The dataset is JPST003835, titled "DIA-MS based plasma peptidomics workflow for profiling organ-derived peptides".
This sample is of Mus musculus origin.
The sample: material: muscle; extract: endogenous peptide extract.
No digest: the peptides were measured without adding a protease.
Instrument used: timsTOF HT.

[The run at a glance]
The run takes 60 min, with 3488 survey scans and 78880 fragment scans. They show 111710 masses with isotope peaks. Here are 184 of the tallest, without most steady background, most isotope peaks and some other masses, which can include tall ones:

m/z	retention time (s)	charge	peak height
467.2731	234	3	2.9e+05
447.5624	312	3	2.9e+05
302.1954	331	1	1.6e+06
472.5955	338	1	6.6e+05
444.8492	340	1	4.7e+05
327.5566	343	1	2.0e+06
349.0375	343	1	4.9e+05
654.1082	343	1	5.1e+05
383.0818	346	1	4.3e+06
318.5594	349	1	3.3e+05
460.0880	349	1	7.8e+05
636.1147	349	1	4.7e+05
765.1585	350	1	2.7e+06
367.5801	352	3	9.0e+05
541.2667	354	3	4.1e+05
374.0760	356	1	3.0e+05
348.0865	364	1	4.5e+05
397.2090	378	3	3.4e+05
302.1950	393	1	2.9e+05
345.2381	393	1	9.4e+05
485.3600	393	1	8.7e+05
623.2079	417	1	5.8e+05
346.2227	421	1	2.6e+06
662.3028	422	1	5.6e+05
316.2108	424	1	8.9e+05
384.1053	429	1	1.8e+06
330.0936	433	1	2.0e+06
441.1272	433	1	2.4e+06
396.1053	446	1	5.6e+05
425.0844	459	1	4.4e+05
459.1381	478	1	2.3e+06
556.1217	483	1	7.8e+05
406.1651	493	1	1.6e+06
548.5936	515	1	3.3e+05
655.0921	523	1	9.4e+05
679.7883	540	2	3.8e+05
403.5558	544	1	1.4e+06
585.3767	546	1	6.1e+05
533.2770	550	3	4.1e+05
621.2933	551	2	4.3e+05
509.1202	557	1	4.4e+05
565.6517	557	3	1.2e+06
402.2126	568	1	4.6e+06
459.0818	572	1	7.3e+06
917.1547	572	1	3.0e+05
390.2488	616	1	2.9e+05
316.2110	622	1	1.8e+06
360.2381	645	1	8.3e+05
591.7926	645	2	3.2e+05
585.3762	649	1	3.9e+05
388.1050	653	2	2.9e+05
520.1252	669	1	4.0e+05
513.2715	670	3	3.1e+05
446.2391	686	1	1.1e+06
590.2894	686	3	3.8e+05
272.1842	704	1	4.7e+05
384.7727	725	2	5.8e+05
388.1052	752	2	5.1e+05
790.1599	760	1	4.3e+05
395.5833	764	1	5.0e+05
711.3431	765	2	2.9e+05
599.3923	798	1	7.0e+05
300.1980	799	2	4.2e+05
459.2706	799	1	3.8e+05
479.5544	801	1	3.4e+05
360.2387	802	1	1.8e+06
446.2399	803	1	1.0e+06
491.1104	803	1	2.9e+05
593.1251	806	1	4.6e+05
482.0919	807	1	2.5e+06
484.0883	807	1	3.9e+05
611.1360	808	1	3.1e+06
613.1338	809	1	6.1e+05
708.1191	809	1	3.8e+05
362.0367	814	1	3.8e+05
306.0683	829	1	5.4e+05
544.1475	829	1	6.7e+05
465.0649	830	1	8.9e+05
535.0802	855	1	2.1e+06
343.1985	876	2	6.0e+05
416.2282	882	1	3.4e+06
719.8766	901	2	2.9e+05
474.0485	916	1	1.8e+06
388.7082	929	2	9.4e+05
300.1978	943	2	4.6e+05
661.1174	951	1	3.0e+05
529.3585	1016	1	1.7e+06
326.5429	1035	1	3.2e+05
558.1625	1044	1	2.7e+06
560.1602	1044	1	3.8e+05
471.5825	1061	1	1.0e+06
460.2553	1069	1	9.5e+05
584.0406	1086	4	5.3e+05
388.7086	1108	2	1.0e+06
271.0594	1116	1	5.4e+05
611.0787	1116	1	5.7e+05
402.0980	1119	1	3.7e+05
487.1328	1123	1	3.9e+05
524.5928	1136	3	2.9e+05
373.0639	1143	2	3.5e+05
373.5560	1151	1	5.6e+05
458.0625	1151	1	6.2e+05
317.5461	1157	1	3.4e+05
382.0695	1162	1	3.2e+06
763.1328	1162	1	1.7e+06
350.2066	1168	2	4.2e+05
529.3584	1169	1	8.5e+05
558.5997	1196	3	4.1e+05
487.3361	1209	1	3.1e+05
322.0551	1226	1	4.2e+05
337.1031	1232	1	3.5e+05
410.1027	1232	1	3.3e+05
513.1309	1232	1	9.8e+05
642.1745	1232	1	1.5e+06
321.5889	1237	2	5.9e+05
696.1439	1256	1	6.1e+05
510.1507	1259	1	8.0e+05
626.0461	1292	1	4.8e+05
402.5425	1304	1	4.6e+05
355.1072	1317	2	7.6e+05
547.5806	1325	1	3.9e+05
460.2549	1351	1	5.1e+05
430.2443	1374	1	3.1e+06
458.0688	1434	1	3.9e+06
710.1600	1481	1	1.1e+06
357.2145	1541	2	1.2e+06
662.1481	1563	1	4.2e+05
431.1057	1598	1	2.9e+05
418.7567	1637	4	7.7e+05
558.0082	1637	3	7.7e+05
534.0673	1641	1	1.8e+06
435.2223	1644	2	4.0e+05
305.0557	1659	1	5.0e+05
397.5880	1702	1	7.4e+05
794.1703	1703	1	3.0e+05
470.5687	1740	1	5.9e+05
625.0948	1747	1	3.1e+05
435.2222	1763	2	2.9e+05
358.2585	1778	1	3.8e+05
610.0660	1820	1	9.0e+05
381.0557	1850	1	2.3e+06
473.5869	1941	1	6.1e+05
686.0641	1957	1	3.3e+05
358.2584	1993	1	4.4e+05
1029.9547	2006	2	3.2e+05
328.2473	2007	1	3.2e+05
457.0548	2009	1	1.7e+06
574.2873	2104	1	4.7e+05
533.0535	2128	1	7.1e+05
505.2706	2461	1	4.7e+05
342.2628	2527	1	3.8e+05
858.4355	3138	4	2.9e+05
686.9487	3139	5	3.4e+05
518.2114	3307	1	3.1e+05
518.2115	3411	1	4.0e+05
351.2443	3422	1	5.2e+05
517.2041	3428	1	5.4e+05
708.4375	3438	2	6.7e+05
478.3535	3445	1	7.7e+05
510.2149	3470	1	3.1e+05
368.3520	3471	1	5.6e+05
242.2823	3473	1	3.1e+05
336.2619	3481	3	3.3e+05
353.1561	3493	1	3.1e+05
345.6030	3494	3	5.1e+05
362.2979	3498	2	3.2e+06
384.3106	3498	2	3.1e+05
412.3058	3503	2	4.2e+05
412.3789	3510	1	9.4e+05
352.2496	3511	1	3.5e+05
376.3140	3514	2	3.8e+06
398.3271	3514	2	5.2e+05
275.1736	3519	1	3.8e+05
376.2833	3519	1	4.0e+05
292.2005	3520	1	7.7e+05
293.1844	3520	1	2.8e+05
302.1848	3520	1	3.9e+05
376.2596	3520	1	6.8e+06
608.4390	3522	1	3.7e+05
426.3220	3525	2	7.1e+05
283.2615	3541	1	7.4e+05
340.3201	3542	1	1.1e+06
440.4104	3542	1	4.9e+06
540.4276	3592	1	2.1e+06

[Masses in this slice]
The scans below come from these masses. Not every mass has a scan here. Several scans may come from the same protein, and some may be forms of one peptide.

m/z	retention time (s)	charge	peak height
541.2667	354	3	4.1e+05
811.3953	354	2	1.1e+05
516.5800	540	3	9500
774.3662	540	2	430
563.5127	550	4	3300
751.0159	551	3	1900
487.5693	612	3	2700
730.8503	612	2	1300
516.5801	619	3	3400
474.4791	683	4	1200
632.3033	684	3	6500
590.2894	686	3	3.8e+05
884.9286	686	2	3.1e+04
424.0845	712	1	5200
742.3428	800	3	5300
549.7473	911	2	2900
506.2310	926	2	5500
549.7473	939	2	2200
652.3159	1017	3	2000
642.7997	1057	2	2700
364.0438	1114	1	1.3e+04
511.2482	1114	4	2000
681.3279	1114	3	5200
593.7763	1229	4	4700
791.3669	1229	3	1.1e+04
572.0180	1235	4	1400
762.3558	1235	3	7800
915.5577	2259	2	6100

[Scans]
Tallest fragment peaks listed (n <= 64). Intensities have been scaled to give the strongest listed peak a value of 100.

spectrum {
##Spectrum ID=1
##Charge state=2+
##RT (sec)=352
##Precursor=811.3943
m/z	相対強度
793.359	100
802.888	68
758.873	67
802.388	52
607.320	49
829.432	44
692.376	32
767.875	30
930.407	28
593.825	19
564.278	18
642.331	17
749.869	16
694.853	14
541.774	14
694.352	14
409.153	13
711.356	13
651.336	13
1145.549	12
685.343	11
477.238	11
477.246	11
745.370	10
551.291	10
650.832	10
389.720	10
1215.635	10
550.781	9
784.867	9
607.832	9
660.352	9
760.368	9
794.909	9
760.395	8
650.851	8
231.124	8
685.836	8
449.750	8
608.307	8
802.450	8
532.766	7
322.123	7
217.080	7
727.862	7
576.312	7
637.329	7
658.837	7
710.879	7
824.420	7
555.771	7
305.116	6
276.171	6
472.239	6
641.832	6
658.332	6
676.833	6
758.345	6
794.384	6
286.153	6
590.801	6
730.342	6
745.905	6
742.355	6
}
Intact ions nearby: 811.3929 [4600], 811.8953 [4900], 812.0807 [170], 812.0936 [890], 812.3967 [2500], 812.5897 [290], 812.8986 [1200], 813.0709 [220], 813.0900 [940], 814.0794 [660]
Peptide candidates:
1. SNFKSKHPSSISSES, 0.99
Protein: Seminal vesicle secretory protein 5 (Svs5, P30933)
Peak labels: 322.123 y3; 409.153 y4; 793.359 y8; 930.407 y9; 1145.549 y11; 637.329 y12²⁺; 767.875 y14²⁺; 477.246 b4; 564.278 b5; 692.376 b6; 829.432 b7; 550.781 b10²⁺; 607.320 b11²⁺; 650.832 b12²⁺; 694.352 b13²⁺; 758.873 b14²⁺; 217.080 y2-H2O; 541.774 b10-H2O²⁺; 641.832 b12-H2O²⁺; 642.331 b12-NH3²⁺; 685.343 b13-H2O²⁺; 685.836 b13-NH3²⁺; 749.869 b14-H2O²⁺; 802.388 precursor-H2O²⁺; 802.888 precursor-NH3²⁺; 276.171 int. FK; 472.239 int. PSSIS; 651.336 b12²⁺ 13C; 694.853 b13²⁺ 13C

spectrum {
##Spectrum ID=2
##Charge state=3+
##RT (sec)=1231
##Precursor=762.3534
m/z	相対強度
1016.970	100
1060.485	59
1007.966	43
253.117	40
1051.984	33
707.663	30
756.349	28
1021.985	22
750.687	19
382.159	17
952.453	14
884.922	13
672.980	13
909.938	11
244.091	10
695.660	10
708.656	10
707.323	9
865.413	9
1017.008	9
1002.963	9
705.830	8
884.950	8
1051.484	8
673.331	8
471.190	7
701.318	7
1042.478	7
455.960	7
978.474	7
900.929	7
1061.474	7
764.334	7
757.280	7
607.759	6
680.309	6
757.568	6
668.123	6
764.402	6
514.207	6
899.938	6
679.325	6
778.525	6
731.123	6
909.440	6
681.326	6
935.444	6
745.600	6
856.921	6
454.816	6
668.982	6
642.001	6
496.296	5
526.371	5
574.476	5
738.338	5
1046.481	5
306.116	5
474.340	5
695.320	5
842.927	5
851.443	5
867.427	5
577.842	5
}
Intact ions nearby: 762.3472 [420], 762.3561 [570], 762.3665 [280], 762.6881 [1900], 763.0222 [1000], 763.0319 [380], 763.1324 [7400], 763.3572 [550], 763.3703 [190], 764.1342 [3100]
Peptide candidates:
1. ENSWSNFKSKHPSSISSESF, 0.90
Protein: Seminal vesicle secretory protein 5 (Svs5, P30933)
Peak labels: 253.117 y2; 382.159 y3; 756.349 y7; 884.922 y16²⁺; 681.326 y18³⁺; 244.091 b2; 865.413 b15²⁺; 952.453 b17²⁺; 1016.970 b18²⁺; 1060.485 b19²⁺; 738.338 y7-H2O; 899.938 b16-H2O²⁺; 1007.966 b18-H2O²⁺; 1051.484 b19-H2O²⁺; 1051.984 b19-NH3²⁺

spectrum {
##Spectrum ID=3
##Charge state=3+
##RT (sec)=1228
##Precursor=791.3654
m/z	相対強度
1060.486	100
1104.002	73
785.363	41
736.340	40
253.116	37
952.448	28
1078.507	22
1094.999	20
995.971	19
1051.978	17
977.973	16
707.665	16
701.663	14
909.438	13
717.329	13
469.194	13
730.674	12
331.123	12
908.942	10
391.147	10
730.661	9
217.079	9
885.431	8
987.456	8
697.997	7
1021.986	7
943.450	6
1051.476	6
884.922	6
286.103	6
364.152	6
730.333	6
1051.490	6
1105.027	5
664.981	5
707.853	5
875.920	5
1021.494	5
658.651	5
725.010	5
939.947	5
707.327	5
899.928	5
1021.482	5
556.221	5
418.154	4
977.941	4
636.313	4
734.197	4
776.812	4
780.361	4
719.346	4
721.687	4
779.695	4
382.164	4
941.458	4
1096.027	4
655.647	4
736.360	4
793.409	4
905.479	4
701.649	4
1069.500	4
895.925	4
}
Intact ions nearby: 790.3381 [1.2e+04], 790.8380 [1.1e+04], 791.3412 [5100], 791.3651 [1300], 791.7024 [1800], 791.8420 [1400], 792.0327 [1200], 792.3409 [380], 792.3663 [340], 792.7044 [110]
Against scan 2, the neutral mass is about 87.04 Da heavier. Recurring here: that scan's y2, y3 and y16²⁺. Shifted by that mass, divided by the ion's charge: that scan's b2 to 331.123 (b3 here), b15²⁺ to 908.942 (b16²⁺ here), b17²⁺ to 995.971 (b18²⁺ here), b18²⁺ to 1060.486 (b19²⁺ here), b19²⁺ to 1104.002 (b20²⁺ here).
Peptide candidates:
1. SENSWSNFKSKHPSSISSESF, 0.90
Protein: Seminal vesicle secretory protein 5 (Svs5, P30933)
Peak labels: 253.116 y2; 382.164 y3; 469.194 y4; 556.221 y5; 884.922 y16²⁺; 977.973 y17²⁺; 1021.482 y18²⁺; 1078.507 y19²⁺; 217.079 b2; 331.123 b3; 418.154 b4; 908.942 b16²⁺; 952.448 b17²⁺; 995.971 b18²⁺; 1060.486 b19²⁺; 1104.002 b20²⁺; 364.152 y3-H2O; 875.920 y16-H2O²⁺; 1069.500 y19-H2O²⁺; 899.928 b16-H2O²⁺; 943.450 b17-H2O²⁺; 987.456 b18-NH3²⁺; 1051.476 b19-H2O²⁺; 1051.978 b19-NH3²⁺; 1094.999 b20-H2O²⁺; 785.363 precursor-H2O³⁺; 391.147 int. SSES; 885.431 y16²⁺ 13C; 909.438 b16²⁺ 13C; 1021.986 y18²⁺ 13C

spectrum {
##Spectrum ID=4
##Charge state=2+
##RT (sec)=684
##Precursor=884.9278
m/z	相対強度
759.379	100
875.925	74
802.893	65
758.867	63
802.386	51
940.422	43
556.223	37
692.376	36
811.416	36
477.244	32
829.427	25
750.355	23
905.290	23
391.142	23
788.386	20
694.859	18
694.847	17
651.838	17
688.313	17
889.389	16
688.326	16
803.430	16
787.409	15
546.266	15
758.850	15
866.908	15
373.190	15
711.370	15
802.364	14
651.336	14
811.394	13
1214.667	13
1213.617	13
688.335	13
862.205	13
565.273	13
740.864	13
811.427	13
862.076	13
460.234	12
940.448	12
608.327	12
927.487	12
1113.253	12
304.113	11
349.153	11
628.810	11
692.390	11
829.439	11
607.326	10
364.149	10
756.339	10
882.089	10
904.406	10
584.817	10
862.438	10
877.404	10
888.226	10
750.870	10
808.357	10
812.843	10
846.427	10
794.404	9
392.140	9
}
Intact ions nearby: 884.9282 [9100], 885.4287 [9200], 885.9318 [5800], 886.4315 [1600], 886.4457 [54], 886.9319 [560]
Against scan 1, this peptide measures about 147.07 Da heavier. Shared peaks include that scan's b4, b6, b7 and b14²⁺. Moved by the same mass: that scan's y4 to 556.223 (y5 here), y8 to 940.422 (y9 here).
Peptide candidates:
1. SNFKSKHPSSISSESF, 0.99
Protein: Seminal vesicle secretory protein 5 (Svs5, P30933)
Peak labels: 556.223 y5; 756.339 y7; 940.422 y9; 349.153 b3; 477.244 b4; 692.376 b6; 829.427 b7; 1213.617 b11; 758.867 b14²⁺; 802.386 b15²⁺; 364.149 y3-H2O; 546.266 b5-H2O; 811.416 b7-H2O; 750.355 b14-NH3²⁺; 875.925 precursor-H2O²⁺; 304.113 int. SSE; 391.142 int. SSES; 802.893 b15²⁺ 13C

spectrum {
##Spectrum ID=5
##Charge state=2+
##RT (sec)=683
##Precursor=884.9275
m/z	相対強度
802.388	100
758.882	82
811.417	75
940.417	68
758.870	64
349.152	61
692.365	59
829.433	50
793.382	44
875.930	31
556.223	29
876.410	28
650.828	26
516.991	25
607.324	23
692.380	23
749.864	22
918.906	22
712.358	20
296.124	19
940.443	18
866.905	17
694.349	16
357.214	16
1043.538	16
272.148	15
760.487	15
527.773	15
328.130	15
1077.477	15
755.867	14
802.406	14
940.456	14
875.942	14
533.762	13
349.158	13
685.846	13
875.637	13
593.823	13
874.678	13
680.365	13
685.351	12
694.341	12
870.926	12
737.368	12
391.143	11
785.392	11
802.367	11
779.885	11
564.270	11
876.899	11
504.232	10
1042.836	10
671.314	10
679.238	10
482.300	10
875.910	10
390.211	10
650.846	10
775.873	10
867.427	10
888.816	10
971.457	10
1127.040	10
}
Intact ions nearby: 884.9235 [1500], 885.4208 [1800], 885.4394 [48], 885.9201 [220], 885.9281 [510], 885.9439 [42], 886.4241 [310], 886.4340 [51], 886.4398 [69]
Same precursor as scan 4 and at about the same time. The peaks in common include scan 4's b3, b6, b7, b14²⁺, b15²⁺, y5 and y9.
Peptide candidates:
1. SNFKSKHPSSISSESF, 0.99
Protein: Seminal vesicle secretory protein 5 (Svs5, P30933)
Peak labels: 556.223 y5; 940.417 y9; 1077.477 y10; 349.152 b3; 564.270 b5; 692.380 b6; 829.433 b7; 607.324 b11²⁺; 650.828 b12²⁺; 694.349 b13²⁺; 758.870 b14²⁺; 802.388 b15²⁺; 775.873 y14-NH3²⁺; 811.417 b7-H2O; 685.351 b13-H2O²⁺; 685.846 b13-NH3²⁺; 749.864 b14-H2O²⁺; 793.382 b15-H2O²⁺; 875.930 precursor-H2O²⁺; 876.410 precursor-NH3²⁺; 390.211 int. NFK; 391.143 int. SSES

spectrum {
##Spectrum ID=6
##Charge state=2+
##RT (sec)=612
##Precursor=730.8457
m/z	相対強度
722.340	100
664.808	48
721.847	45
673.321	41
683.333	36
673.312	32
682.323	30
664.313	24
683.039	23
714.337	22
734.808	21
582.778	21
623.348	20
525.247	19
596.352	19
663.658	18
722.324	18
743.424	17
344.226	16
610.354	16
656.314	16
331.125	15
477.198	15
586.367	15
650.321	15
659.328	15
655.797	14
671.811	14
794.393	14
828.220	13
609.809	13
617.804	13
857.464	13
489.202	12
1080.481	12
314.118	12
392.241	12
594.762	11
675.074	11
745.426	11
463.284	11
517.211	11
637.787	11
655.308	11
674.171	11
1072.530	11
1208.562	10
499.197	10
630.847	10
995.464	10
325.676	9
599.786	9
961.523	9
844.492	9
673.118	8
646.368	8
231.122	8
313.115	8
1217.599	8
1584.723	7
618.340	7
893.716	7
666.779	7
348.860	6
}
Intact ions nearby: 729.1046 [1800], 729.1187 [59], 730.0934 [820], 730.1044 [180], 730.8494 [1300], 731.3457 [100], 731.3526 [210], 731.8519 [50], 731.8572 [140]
Peptide candidates:
1. ENSWSNFKSKHP, 0.99
Protein: Seminal vesicle secretory protein 5 (Svs5, P30933)
Peak labels: 596.352 y5; 743.424 y6; 857.464 y7; 1217.599 y10; 331.125 b3; 517.211 b4; 1080.481 b9; 1208.562 b10; 673.321 b11²⁺; 313.115 b3-H2O; 499.197 b4-H2O; 664.313 b11-H2O²⁺; 664.808 b11-NH3²⁺; 721.847 precursor-H2O²⁺; 722.340 precursor-NH3²⁺

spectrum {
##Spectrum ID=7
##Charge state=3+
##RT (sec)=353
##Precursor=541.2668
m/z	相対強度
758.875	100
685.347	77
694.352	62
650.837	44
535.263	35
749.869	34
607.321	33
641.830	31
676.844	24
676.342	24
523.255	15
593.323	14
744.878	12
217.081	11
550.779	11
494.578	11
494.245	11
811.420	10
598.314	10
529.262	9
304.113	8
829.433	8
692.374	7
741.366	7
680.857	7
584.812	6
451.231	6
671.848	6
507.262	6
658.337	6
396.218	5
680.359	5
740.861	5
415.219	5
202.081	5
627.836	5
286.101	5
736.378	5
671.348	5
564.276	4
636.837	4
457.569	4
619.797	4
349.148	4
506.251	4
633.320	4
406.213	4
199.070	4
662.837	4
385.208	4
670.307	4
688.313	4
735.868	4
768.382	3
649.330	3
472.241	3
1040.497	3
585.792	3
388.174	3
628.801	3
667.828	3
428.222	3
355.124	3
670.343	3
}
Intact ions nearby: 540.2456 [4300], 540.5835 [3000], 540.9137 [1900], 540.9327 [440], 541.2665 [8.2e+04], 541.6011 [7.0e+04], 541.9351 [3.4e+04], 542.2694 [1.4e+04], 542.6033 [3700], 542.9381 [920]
The same neutral mass as scan 1, in a different charge state and at about the same time. The peaks in common include that scan's b5, b6, b7, b10²⁺, b11²⁺, b12²⁺, b13²⁺ and b14²⁺.
Peptide candidates:
1. SNFKSKHPSSISSES, 0.99
Protein: Seminal vesicle secretory protein 5 (Svs5, P30933)
Peak labels: 202.081 b2; 349.148 b3; 564.276 b5; 692.374 b6; 829.433 b7; 415.219 b7²⁺; 507.262 b9²⁺; 550.779 b10²⁺; 607.321 b11²⁺; 650.837 b12²⁺; 694.352 b13²⁺; 758.875 b14²⁺; 217.081 y2-H2O; 304.113 y3-H2O; 1040.497 y10-H2O; 811.420 b7-H2O; 406.213 b7-H2O²⁺; 598.314 b11-H2O²⁺; 641.830 b12-H2O²⁺; 685.347 b13-H2O²⁺; 749.869 b14-H2O²⁺; 535.263 precursor-H2O³⁺; 385.208 int. PSSI; 472.241 int. PSSIS

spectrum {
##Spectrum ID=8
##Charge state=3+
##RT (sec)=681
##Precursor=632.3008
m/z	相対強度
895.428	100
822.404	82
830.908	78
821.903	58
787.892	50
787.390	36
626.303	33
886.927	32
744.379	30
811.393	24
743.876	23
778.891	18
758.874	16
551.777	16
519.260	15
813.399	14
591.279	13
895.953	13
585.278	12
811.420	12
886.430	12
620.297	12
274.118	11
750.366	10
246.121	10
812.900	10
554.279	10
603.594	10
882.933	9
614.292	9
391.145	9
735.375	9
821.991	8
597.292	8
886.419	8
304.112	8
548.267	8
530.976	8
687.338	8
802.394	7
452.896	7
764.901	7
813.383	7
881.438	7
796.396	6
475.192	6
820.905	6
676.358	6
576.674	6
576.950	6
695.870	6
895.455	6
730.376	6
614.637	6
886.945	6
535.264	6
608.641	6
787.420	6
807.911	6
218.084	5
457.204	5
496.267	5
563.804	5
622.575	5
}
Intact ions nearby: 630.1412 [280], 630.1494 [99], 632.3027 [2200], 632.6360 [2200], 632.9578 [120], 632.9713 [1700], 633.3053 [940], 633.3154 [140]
Against scan 7, this peptide measures about 273.10 Da heavier. Moved by the same mass, divided by the ion's charge: scan 7's b2 to 475.192 (b4 here), b7²⁺ to 551.777 (b9²⁺ here), b10²⁺ to 687.338 (b12²⁺ here), b11²⁺ to 743.876 (b13²⁺ here), b12²⁺ to 787.390 (b14²⁺ here).
Peptide candidates:
1. SWSNFKSKHPSSISSES, 0.99
Protein: Seminal vesicle secretory protein 5 (Svs5, P30933)
Peak labels: 811.393 y15²⁺; 274.118 b2; 475.192 b4; 551.777 b9²⁺; 687.338 b12²⁺; 743.876 b13²⁺; 787.390 b14²⁺; 830.908 b15²⁺; 895.428 b16²⁺; 304.112 y3-H2O; 391.145 y4-H2O; 758.874 y14-H2O²⁺; 802.394 y15-H2O²⁺; 821.903 b15-H2O²⁺; 886.419 b16-H2O²⁺; 246.121 a2; 626.303 precursor-H2O³⁺; 744.379 b13²⁺ 13C; 787.892 b14²⁺ 13C; 822.404 b15-H2O²⁺ 13C

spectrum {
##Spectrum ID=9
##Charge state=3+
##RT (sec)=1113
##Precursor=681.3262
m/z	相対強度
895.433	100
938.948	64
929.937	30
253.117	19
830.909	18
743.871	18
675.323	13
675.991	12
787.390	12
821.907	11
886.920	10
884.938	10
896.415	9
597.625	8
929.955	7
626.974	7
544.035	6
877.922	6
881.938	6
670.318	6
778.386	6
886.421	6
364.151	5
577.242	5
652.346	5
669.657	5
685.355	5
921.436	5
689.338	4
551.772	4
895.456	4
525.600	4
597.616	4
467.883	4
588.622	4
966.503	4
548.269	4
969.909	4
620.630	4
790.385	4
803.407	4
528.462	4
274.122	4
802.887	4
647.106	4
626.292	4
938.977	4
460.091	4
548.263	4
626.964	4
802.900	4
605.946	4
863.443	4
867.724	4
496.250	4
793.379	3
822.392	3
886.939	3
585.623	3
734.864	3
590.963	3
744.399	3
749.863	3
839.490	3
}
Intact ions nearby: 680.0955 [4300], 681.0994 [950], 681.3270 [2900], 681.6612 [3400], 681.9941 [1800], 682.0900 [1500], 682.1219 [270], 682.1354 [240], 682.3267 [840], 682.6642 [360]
Relative to scan 8, the neutral mass is about 147.08 Da heavier. Shared peaks include that scan's b2, b9²⁺, b13²⁺, b14²⁺, b15²⁺ and b16²⁺. Moved by the same mass, divided by the ion's charge: that scan's y15²⁺ to 884.938 (y16²⁺ here).
Peptide candidates:
1. SWSNFKSKHPSSISSESF, 0.90
Protein: Seminal vesicle secretory protein 5 (Svs5, P30933)
Peak labels: 253.117 y2; 884.938 y16²⁺; 274.122 b2; 551.772 b9²⁺; 743.871 b13²⁺; 787.390 b14²⁺; 830.909 b15²⁺; 895.433 b16²⁺; 938.948 b17²⁺; 364.151 y3-H2O; 734.864 b13-H2O²⁺; 778.386 b14-H2O²⁺; 821.907 b15-H2O²⁺; 822.392 b15-NH3²⁺; 886.421 b16-H2O²⁺; 886.920 b16-NH3²⁺; 929.937 b17-H2O²⁺; 675.323 precursor-H2O³⁺

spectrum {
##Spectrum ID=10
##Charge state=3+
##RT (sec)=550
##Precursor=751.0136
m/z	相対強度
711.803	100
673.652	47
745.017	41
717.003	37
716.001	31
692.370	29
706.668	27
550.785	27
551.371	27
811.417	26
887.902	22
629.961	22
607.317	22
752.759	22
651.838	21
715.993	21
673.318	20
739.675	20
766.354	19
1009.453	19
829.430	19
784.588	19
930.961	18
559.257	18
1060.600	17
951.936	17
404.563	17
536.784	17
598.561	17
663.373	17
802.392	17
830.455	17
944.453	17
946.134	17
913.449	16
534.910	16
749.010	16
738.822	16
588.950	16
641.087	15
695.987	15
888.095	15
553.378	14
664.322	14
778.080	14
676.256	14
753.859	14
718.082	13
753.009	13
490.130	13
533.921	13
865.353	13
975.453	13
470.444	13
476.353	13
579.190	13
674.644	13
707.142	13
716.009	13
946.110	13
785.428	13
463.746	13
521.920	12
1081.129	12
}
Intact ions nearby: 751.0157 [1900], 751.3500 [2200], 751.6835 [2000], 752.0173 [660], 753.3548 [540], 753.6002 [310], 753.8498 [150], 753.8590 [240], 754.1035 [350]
Against scan 4, the neutral mass is about 482.18 Da heavier. Shared peaks include scan 4's b6, b7 and b15²⁺.
Peptide candidates:
1. SNFKSKHPSSISSESFHEES, 0.90
Protein: Seminal vesicle secretory protein 5 (Svs5, P30933)
Peak labels: 711.803 y13²⁺; 887.902 y16²⁺; 951.936 y17²⁺; 692.370 b6; 829.430 b7; 463.746 b8²⁺; 550.785 b10²⁺; 607.317 b11²⁺; 802.392 b15²⁺; 944.453 b17²⁺; 811.417 b7-H2O; 745.017 precursor-H2O³⁺

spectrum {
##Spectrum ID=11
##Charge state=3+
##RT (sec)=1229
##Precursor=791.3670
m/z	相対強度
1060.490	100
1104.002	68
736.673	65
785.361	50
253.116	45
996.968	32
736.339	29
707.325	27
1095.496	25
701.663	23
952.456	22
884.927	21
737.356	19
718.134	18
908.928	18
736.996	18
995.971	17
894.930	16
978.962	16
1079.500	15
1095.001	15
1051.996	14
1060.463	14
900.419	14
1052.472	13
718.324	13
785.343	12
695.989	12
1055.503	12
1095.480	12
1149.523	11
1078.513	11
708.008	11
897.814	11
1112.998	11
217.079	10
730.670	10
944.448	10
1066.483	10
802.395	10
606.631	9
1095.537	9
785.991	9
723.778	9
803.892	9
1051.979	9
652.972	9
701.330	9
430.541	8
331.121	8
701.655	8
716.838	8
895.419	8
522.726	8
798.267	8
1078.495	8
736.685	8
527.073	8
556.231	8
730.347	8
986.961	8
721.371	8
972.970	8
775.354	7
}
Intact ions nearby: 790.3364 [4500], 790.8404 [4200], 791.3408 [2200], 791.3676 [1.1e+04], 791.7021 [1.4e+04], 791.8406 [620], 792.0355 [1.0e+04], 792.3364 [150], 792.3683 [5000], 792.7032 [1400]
The same precursor as scan 3 and at about the same time. Shared peaks include that scan's b17²⁺, b18²⁺, b19²⁺, b20²⁺, y2, y5, y16²⁺ and y19²⁺.
Peptide candidates:
1. SENSWSNFKSKHPSSISSESF, 0.90
Protein: Seminal vesicle secretory protein 5 (Svs5, P30933)
Peak labels: 253.116 y2; 556.231 y5; 884.927 y16²⁺; 1078.513 y19²⁺; 217.079 b2; 331.121 b3; 716.838 b12²⁺; 908.928 b16²⁺; 952.456 b17²⁺; 995.971 b18²⁺; 1060.490 b19²⁺; 1104.002 b20²⁺; 900.419 b16-NH3²⁺; 986.961 b18-H2O²⁺; 1051.979 b19-NH3²⁺; 1095.001 b20-H2O²⁺; 1095.496 b20-NH3²⁺; 785.361 precursor-H2O³⁺; 1052.472 b19-NH3²⁺ 13C

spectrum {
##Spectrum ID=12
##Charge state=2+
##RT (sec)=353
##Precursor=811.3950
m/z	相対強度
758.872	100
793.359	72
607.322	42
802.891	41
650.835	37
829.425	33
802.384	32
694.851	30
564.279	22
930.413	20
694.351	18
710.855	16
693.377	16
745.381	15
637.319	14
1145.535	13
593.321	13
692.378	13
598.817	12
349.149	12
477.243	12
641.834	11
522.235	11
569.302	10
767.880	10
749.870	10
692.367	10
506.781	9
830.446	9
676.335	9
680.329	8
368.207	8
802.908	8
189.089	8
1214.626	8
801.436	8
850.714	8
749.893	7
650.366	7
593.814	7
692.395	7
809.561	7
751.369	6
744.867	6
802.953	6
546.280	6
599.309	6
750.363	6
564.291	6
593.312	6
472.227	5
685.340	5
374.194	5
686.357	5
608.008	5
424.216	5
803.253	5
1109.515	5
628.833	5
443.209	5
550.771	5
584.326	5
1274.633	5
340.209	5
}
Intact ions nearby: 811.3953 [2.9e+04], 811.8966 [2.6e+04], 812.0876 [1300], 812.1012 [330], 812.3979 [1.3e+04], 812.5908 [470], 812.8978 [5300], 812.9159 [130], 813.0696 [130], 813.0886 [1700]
Same precursor as scan 1 and at about the same time. The peaks in common include scan 1's b12²⁺, b13²⁺, b14²⁺, y8, y9, y11, y12²⁺ and y14²⁺.
Peptide candidates:
1. SNFKSKHPSSISSES, 0.99
Protein: Seminal vesicle secretory protein 5 (Svs5, P30933)
Peak labels: 522.235 y5; 793.359 y8; 930.413 y9; 1145.535 y11; 637.319 y12²⁺; 710.855 y13²⁺; 767.880 y14²⁺; 349.149 b3; 477.243 b4; 564.279 b5; 692.367 b6; 829.425 b7; 550.771 b10²⁺; 607.322 b11²⁺; 650.835 b12²⁺; 694.351 b13²⁺; 758.872 b14²⁺; 598.817 b11-NH3²⁺; 641.834 b12-H2O²⁺; 685.340 b13-H2O²⁺; 749.870 b14-H2O²⁺; 750.363 b14-NH3²⁺; 801.436 a7; 802.384 precursor-H2O²⁺; 802.891 precursor-NH3²⁺

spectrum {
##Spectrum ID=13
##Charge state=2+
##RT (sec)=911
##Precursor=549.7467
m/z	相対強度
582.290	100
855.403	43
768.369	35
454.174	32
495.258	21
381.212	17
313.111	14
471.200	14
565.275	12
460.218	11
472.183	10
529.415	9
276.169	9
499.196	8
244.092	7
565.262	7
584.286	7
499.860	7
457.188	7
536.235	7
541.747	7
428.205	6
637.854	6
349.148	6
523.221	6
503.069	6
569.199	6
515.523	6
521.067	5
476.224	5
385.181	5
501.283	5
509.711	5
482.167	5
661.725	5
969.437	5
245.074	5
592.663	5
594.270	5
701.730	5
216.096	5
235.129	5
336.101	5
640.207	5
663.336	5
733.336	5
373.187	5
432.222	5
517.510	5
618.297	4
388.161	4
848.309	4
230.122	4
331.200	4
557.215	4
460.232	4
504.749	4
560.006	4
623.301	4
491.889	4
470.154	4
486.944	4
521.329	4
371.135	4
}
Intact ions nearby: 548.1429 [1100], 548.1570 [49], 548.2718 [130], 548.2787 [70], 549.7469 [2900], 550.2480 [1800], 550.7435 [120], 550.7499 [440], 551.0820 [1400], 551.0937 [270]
Peptide candidates:
1. ENSWSNFKS, 0.99
Protein: Seminal vesicle secretory protein 5 (Svs5, P30933)
Peak labels: 381.212 y3; 495.258 y4; 582.290 y5; 768.369 y6; 855.403 y7; 428.205 y7²⁺; 969.437 y8; 244.092 b2; 565.262 y5-NH3; 476.224 y8-H2O²⁺; 313.111 b3-H2O; 499.196 b4-H2O; 216.096 a2; 276.169 int. FK; 388.161 int. NSW

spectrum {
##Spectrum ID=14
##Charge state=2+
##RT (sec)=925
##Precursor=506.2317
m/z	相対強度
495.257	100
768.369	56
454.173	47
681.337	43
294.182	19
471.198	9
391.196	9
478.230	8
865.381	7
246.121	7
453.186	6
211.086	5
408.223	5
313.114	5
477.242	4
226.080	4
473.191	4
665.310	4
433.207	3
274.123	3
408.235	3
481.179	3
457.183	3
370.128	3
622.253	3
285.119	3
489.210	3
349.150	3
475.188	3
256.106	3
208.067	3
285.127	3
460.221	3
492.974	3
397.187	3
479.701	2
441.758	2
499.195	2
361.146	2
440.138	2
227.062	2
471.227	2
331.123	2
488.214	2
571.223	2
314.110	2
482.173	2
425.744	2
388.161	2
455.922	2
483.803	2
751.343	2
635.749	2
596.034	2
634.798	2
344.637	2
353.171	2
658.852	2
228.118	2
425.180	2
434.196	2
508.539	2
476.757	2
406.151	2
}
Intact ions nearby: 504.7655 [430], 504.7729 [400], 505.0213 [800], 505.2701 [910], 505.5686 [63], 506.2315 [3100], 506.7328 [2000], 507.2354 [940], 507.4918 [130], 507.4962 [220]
Relative to scan 13, this peptide measures about 87.03 Da lighter. Shifted by that mass: that scan's y3 to 294.182 (y2 here), y4 to 408.223 (y3 here), y5 to 495.257 (y4 here), y6 to 681.337 (y5 here), y7 to 768.369 (y6 here).
Peptide candidates:
1. ENSWSNFK, 0.99
Protein: Seminal vesicle secretory protein 5 (Svs5, P30933)
Peak labels: 294.182 y2; 408.223 y3; 495.257 y4; 681.337 y5; 768.369 y6; 331.123 b3; 391.196 y3-NH3; 477.242 y4-H2O; 478.230 y4-NH3; 751.343 y6-NH3; 865.381 y7-NH3; 226.080 b2-H2O; 313.114 b3-H2O; 499.195 b4-H2O; 349.150 int. SNF; 388.161 int. NSW

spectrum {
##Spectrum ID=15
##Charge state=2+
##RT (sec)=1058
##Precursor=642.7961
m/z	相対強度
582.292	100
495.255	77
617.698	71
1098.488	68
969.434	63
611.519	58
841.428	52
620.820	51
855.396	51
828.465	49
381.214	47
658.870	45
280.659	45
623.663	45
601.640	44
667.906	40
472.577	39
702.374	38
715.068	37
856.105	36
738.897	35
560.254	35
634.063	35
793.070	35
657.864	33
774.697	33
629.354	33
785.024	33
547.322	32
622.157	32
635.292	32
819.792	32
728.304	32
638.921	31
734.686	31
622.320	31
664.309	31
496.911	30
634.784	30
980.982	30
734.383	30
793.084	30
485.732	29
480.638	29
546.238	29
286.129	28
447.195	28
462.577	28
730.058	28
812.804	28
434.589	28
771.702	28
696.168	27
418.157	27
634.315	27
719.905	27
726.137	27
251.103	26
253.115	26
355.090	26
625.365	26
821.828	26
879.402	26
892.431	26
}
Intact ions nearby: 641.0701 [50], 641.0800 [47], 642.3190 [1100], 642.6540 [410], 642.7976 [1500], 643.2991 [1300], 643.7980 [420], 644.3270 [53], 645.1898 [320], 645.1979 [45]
Against scan 13, the neutral mass is about 186.10 Da heavier. Shared peaks include that scan's y3, y4, y5, y7 and y8.
Peptide candidates:
1. VSENSWSNFKS, 0.99
Protein: Seminal vesicle secretory protein 5 (Svs5, P30933)
Peak labels: 381.214 y3; 495.255 y4; 582.292 y5; 855.396 y7; 969.434 y8; 1098.488 y9

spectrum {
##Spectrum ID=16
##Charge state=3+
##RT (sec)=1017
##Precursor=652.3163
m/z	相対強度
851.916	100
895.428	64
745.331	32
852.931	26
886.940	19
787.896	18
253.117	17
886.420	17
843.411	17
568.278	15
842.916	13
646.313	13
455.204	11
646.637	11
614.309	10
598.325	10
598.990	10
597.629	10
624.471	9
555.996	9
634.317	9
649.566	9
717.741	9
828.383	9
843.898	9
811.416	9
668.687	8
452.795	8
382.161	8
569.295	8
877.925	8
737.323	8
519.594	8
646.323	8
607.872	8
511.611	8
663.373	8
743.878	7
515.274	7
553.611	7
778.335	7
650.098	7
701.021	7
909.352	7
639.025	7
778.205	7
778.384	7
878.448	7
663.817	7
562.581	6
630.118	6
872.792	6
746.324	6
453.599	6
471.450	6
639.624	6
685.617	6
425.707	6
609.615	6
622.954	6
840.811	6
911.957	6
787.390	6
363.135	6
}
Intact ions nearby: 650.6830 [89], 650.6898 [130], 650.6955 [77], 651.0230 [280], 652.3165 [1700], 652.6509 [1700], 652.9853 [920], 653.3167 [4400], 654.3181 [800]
Against scan 9, this peptide measures about 87.03 Da lighter. Shared peaks include that scan's y2. Moved by the same mass, divided by the ion's charge: scan 9's b14²⁺ to 743.878 (b13²⁺ here), b15²⁺ to 787.390 (b14²⁺ here), b16²⁺ to 851.916 (b15²⁺ here), b17²⁺ to 895.428 (b16²⁺ here).
Peptide candidates:
1. WSNFKSKHPSSISSESF, 0.90
Protein: Seminal vesicle secretory protein 5 (Svs5, P30933)
Peak labels: 253.117 y2; 382.161 y3; 878.448 b7; 743.878 b13²⁺; 787.390 b14²⁺; 851.916 b15²⁺; 895.428 b16²⁺; 778.384 b14-H2O²⁺; 842.916 b15-H2O²⁺; 843.411 b15-NH3²⁺; 886.420 b16-H2O²⁺; 646.313 precursor-H2O³⁺; 646.637 precursor-NH3³⁺

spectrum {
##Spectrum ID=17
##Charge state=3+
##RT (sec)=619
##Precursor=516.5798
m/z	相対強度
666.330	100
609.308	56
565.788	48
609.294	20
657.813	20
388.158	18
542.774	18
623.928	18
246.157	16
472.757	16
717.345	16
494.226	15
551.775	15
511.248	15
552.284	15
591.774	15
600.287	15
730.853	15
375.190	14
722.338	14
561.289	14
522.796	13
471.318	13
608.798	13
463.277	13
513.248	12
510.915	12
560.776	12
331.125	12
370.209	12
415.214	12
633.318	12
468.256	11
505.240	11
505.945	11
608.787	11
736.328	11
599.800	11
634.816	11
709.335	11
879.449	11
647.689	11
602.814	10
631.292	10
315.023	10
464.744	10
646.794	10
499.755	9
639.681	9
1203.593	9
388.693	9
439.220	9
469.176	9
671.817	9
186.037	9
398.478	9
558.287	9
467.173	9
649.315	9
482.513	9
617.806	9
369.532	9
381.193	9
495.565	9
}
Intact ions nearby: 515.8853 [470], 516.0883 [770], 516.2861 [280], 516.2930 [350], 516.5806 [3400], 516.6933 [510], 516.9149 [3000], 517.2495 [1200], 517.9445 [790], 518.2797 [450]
Compared with scan 3, the neutral mass is about 824.36 Da lighter. Shared peaks include that scan's b3. Shifted by that mass, divided by the ion's charge: scan 3's y17²⁺ to 565.788 (y9²⁺ here), y18²⁺ to 609.308 (y10²⁺ here), y19²⁺ to 666.330 (y11²⁺ here).
Peptide candidates:
1. SENSWSNFKSKHP, 0.99
Protein: Seminal vesicle secretory protein 5 (Svs5, P30933)
Peak labels: 468.256 y4; 472.757 y8²⁺; 565.788 y9²⁺; 609.308 y10²⁺; 666.330 y11²⁺; 730.853 y12²⁺; 331.125 b3; 657.813 y11-NH3²⁺; 722.338 y12-NH3²⁺

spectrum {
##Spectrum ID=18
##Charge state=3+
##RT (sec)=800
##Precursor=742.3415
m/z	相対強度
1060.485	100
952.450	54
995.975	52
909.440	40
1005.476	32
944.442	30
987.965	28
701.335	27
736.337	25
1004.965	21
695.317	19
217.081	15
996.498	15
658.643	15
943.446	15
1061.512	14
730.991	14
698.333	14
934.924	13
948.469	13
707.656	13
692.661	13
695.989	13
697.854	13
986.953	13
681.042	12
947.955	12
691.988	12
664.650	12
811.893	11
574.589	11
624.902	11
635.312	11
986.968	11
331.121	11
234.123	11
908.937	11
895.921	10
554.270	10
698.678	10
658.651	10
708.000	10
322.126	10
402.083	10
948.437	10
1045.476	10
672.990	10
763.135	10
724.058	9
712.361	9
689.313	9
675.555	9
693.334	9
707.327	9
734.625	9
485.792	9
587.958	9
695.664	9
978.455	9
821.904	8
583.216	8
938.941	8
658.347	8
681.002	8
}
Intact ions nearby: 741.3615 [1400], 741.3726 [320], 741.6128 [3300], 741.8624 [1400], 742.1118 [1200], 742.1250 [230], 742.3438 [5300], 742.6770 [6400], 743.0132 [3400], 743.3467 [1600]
Compared with scan 3, this peptide measures about 147.07 Da lighter. The peaks in common include that scan's b2, b3, b16²⁺, b17²⁺, b18²⁺ and b19²⁺. Shifted by that mass, divided by the ion's charge: scan 3's y4 to 322.126 (y3 here), y18²⁺ to 947.955 (y17²⁺ here), y19²⁺ to 1004.965 (y18²⁺ here).
Peptide candidates:
1. SENSWSNFKSKHPSSISSES, 0.90
Protein: Seminal vesicle secretory protein 5 (Svs5, P30933)
Peak labels: 322.126 y3; 947.955 y17²⁺; 1004.965 y18²⁺; 217.081 b2; 331.121 b3; 908.937 b16²⁺; 952.450 b17²⁺; 995.975 b18²⁺; 1060.485 b19²⁺; 895.921 y16-NH3²⁺; 938.941 y17-H2O²⁺; 943.446 b17-H2O²⁺; 986.968 b18-H2O²⁺; 736.337 precursor-H2O³⁺

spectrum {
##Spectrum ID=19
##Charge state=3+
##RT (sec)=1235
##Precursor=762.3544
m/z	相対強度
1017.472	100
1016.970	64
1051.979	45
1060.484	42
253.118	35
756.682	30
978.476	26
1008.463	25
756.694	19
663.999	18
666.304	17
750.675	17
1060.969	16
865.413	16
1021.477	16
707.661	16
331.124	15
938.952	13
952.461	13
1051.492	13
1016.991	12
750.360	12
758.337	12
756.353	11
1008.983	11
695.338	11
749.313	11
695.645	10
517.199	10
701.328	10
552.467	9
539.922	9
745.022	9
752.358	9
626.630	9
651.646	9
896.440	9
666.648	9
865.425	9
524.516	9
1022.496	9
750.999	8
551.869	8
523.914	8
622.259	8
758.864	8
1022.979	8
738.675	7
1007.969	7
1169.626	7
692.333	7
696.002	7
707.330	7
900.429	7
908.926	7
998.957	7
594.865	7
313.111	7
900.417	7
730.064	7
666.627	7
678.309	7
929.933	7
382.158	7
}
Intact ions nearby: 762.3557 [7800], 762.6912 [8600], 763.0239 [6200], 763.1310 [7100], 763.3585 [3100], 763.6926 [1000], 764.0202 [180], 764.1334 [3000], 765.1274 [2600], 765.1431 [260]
The same precursor as scan 2 and at about the same time. Shared peaks include scan 2's b15²⁺, b17²⁺, b18²⁺, b19²⁺, y2, y3 and y7.
Peptide candidates:
1. ENSWSNFKSKHPSSISSESF, 0.90
Protein: Seminal vesicle secretory protein 5 (Svs5, P30933)
Peak labels: 253.118 y2; 382.158 y3; 756.353 y7; 1021.477 y18²⁺; 331.124 b3; 517.199 b4; 865.413 b15²⁺; 908.926 b16²⁺; 952.461 b17²⁺; 1016.970 b18²⁺; 1060.484 b19²⁺; 313.111 b3-H2O; 900.417 b16-NH3²⁺; 1007.969 b18-H2O²⁺; 1008.463 b18-NH3²⁺; 1051.492 b19-H2O²⁺; 1051.979 b19-NH3²⁺; 756.682 precursor-NH3³⁺; 1017.472 b18²⁺ 13C

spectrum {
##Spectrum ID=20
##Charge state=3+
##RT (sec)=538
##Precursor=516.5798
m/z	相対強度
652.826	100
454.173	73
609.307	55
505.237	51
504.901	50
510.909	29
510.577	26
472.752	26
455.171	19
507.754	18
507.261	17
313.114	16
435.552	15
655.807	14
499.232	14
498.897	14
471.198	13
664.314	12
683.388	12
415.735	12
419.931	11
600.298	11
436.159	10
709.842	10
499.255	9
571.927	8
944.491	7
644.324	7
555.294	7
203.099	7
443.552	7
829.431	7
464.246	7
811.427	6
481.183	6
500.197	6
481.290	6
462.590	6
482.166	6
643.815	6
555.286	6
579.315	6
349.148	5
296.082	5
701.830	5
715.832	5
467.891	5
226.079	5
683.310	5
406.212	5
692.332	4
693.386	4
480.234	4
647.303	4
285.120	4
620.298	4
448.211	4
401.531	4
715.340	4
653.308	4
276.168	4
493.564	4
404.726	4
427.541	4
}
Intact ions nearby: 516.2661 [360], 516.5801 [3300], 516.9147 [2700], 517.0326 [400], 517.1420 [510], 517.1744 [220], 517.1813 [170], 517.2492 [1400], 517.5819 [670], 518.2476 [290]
Peptide candidates:
1. ENSWSNFKSKHPS, 0.99
Protein: Seminal vesicle secretory protein 5 (Svs5, P30933)
Peak labels: 203.099 y2; 555.286 y5; 683.388 y6; 415.735 y7²⁺; 944.491 y8; 472.752 y8²⁺; 609.307 y10²⁺; 652.826 y11²⁺; 435.552 y11³⁺; 709.842 y12²⁺; 464.246 y8-NH3²⁺; 507.261 y9-H2O²⁺; 507.754 y9-NH3²⁺; 600.298 y10-H2O²⁺; 643.815 y11-H2O²⁺; 226.079 b2-H2O; 313.114 b3-H2O; 664.314 b11-H2O²⁺; 510.577 precursor-H2O³⁺; 510.909 precursor-NH3³⁺; 276.168 int. FK; 349.148 int. SNF; 481.290 int. KSKH

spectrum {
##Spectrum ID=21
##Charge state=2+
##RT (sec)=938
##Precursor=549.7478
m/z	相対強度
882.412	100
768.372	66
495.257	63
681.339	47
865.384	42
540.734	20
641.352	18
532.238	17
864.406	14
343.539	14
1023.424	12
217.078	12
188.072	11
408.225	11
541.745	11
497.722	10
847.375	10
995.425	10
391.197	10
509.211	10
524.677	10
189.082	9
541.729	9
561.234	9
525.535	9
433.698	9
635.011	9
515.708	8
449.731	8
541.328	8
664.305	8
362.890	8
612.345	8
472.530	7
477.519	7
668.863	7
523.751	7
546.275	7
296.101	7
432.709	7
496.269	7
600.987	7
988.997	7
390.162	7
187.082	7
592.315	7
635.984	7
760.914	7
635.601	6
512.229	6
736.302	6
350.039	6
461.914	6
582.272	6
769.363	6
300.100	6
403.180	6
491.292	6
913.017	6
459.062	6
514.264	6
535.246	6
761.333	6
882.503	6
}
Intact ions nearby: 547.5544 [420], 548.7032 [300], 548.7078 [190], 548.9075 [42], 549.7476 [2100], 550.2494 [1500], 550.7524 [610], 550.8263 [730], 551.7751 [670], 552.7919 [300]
Against scan 14, the neutral mass is about 87.03 Da heavier. Recurring here: scan 14's y3, y4, y5 and y6.
Peptide candidates:
1. SENSWSNFK, 0.99
Protein: Seminal vesicle secretory protein 5 (Svs5, P30933)
Peak labels: 408.225 y3; 495.257 y4; 681.339 y5; 768.372 y6; 882.412 y7; 391.197 y3-NH3; 664.305 y5-NH3; 864.406 y7-H2O; 865.384 y7-NH3; 432.709 y7-H2O²⁺; 497.722 y8-NH3²⁺

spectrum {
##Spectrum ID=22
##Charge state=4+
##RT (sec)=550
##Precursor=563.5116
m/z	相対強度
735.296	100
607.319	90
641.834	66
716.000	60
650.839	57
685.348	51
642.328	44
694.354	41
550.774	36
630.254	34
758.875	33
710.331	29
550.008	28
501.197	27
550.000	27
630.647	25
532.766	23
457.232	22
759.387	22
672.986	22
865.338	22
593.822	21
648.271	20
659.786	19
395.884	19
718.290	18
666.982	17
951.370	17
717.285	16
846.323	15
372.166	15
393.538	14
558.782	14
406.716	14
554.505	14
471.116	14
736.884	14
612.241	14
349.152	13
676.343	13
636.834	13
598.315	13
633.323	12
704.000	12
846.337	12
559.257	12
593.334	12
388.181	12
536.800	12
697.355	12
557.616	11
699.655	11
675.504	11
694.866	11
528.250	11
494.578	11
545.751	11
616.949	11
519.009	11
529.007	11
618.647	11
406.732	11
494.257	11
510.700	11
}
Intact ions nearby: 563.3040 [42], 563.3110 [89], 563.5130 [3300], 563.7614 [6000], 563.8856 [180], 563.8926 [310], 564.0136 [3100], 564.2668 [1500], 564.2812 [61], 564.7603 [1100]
Compared with scan 5, this peptide measures about 482.18 Da heavier. Recurring here: that scan's b3, b11²⁺, b12²⁺, b13²⁺ and b14²⁺.
Peptide candidates:
1. SNFKSKHPSSISSESFHEES, 0.99
Protein: Seminal vesicle secretory protein 5 (Svs5, P30933)
Peak labels: 501.197 y4; 648.271 y5; 735.296 y6; 951.370 y8; 349.152 b3; 550.774 b10²⁺; 607.319 b11²⁺; 650.839 b12²⁺; 694.354 b13²⁺; 758.875 b14²⁺; 672.986 b18³⁺; 716.000 b19³⁺; 630.254 y5-H2O; 717.285 y6-H2O; 846.323 y7-H2O; 510.700 y9-H2O²⁺; 598.315 b11-H2O²⁺; 641.834 b12-H2O²⁺; 642.328 b12-NH3²⁺; 685.348 b13-H2O²⁺; 559.257 precursor-NH3⁴⁺; 372.166 int. SFH

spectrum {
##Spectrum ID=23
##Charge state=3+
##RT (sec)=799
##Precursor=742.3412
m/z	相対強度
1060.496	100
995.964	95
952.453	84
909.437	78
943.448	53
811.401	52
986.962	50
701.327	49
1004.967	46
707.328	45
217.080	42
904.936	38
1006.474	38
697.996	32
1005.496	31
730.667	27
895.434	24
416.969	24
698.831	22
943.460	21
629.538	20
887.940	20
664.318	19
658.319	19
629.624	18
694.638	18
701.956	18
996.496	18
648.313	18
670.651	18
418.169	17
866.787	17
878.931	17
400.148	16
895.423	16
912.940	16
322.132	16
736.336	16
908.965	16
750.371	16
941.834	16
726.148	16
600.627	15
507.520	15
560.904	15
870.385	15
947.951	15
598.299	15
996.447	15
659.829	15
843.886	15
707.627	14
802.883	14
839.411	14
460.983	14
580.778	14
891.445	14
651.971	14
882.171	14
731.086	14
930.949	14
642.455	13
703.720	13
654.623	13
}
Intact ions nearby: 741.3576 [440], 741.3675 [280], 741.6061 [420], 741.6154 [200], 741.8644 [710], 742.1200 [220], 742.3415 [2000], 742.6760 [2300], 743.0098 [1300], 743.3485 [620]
Same precursor as scan 18 and at about the same time. The peaks in common include scan 18's b2, b17²⁺, b18²⁺, b19²⁺, y17²⁺ and y18²⁺.
Peptide candidates:
1. SENSWSNFKSKHPSSISSES, 0.90
Protein: Seminal vesicle secretory protein 5 (Svs5, P30933)
Peak labels: 811.401 y15²⁺; 947.951 y17²⁺; 1004.967 y18²⁺; 217.080 b2; 648.313 b11²⁺; 952.453 b17²⁺; 995.964 b18²⁺; 1060.496 b19²⁺; 802.883 y15-NH3²⁺; 895.434 y16-H2O²⁺; 996.447 y18-NH3²⁺; 400.148 b4-H2O; 843.886 b15-NH3²⁺; 943.448 b17-H2O²⁺; 986.962 b18-H2O²⁺; 736.336 precursor-H2O³⁺

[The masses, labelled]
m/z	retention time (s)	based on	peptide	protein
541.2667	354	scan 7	SNFKSKHPSSISSES	Svs5
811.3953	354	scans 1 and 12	SNFKSKHPSSISSES	Svs5
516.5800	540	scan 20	ENSWSNFKSKHPS	Svs5
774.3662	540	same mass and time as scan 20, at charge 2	ENSWSNFKSKHPS	Svs5
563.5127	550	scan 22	SNFKSKHPSSISSESFHEES	Svs5
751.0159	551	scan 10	SNFKSKHPSSISSESFHEES	Svs5
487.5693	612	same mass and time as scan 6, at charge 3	ENSWSNFKSKHP	Svs5
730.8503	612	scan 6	ENSWSNFKSKHP	Svs5
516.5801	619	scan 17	SENSWSNFKSKHP	Svs5
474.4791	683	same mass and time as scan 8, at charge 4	SWSNFKSKHPSSISSES	Svs5
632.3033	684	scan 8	SWSNFKSKHPSSISSES	Svs5
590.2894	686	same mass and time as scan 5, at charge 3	SNFKSKHPSSISSESF	Svs5
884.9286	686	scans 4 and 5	SNFKSKHPSSISSESF	Svs5
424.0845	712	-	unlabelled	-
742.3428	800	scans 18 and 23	SENSWSNFKSKHPSSISSES	Svs5
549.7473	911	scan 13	ENSWSNFKS	Svs5
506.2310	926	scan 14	ENSWSNFK	Svs5
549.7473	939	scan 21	SENSWSNFK	Svs5
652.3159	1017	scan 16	WSNFKSKHPSSISSESF	Svs5
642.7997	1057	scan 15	VSENSWSNFKS	Svs5
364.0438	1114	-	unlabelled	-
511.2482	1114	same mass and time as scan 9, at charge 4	SWSNFKSKHPSSISSESF	Svs5
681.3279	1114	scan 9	SWSNFKSKHPSSISSESF	Svs5
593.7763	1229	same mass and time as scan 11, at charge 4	SENSWSNFKSKHPSSISSESF	Svs5
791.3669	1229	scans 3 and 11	SENSWSNFKSKHPSSISSESF	Svs5
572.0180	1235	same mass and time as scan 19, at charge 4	ENSWSNFKSKHPSSISSESF	Svs5
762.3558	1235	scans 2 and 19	ENSWSNFKSKHPSSISSESF	Svs5
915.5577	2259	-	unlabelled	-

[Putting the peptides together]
- Scans 1, 2, 3, 4, 5, 6, 7, 8, 9, 10, 11, 12, 13, 14, 15, 16, 17, 18, 19, 20, 21, 22 and 23: 16 peptides of Seminal vesicle secretory protein 5 (Svs5, P30933). These scans cover residues 58-83 of its 122 residues.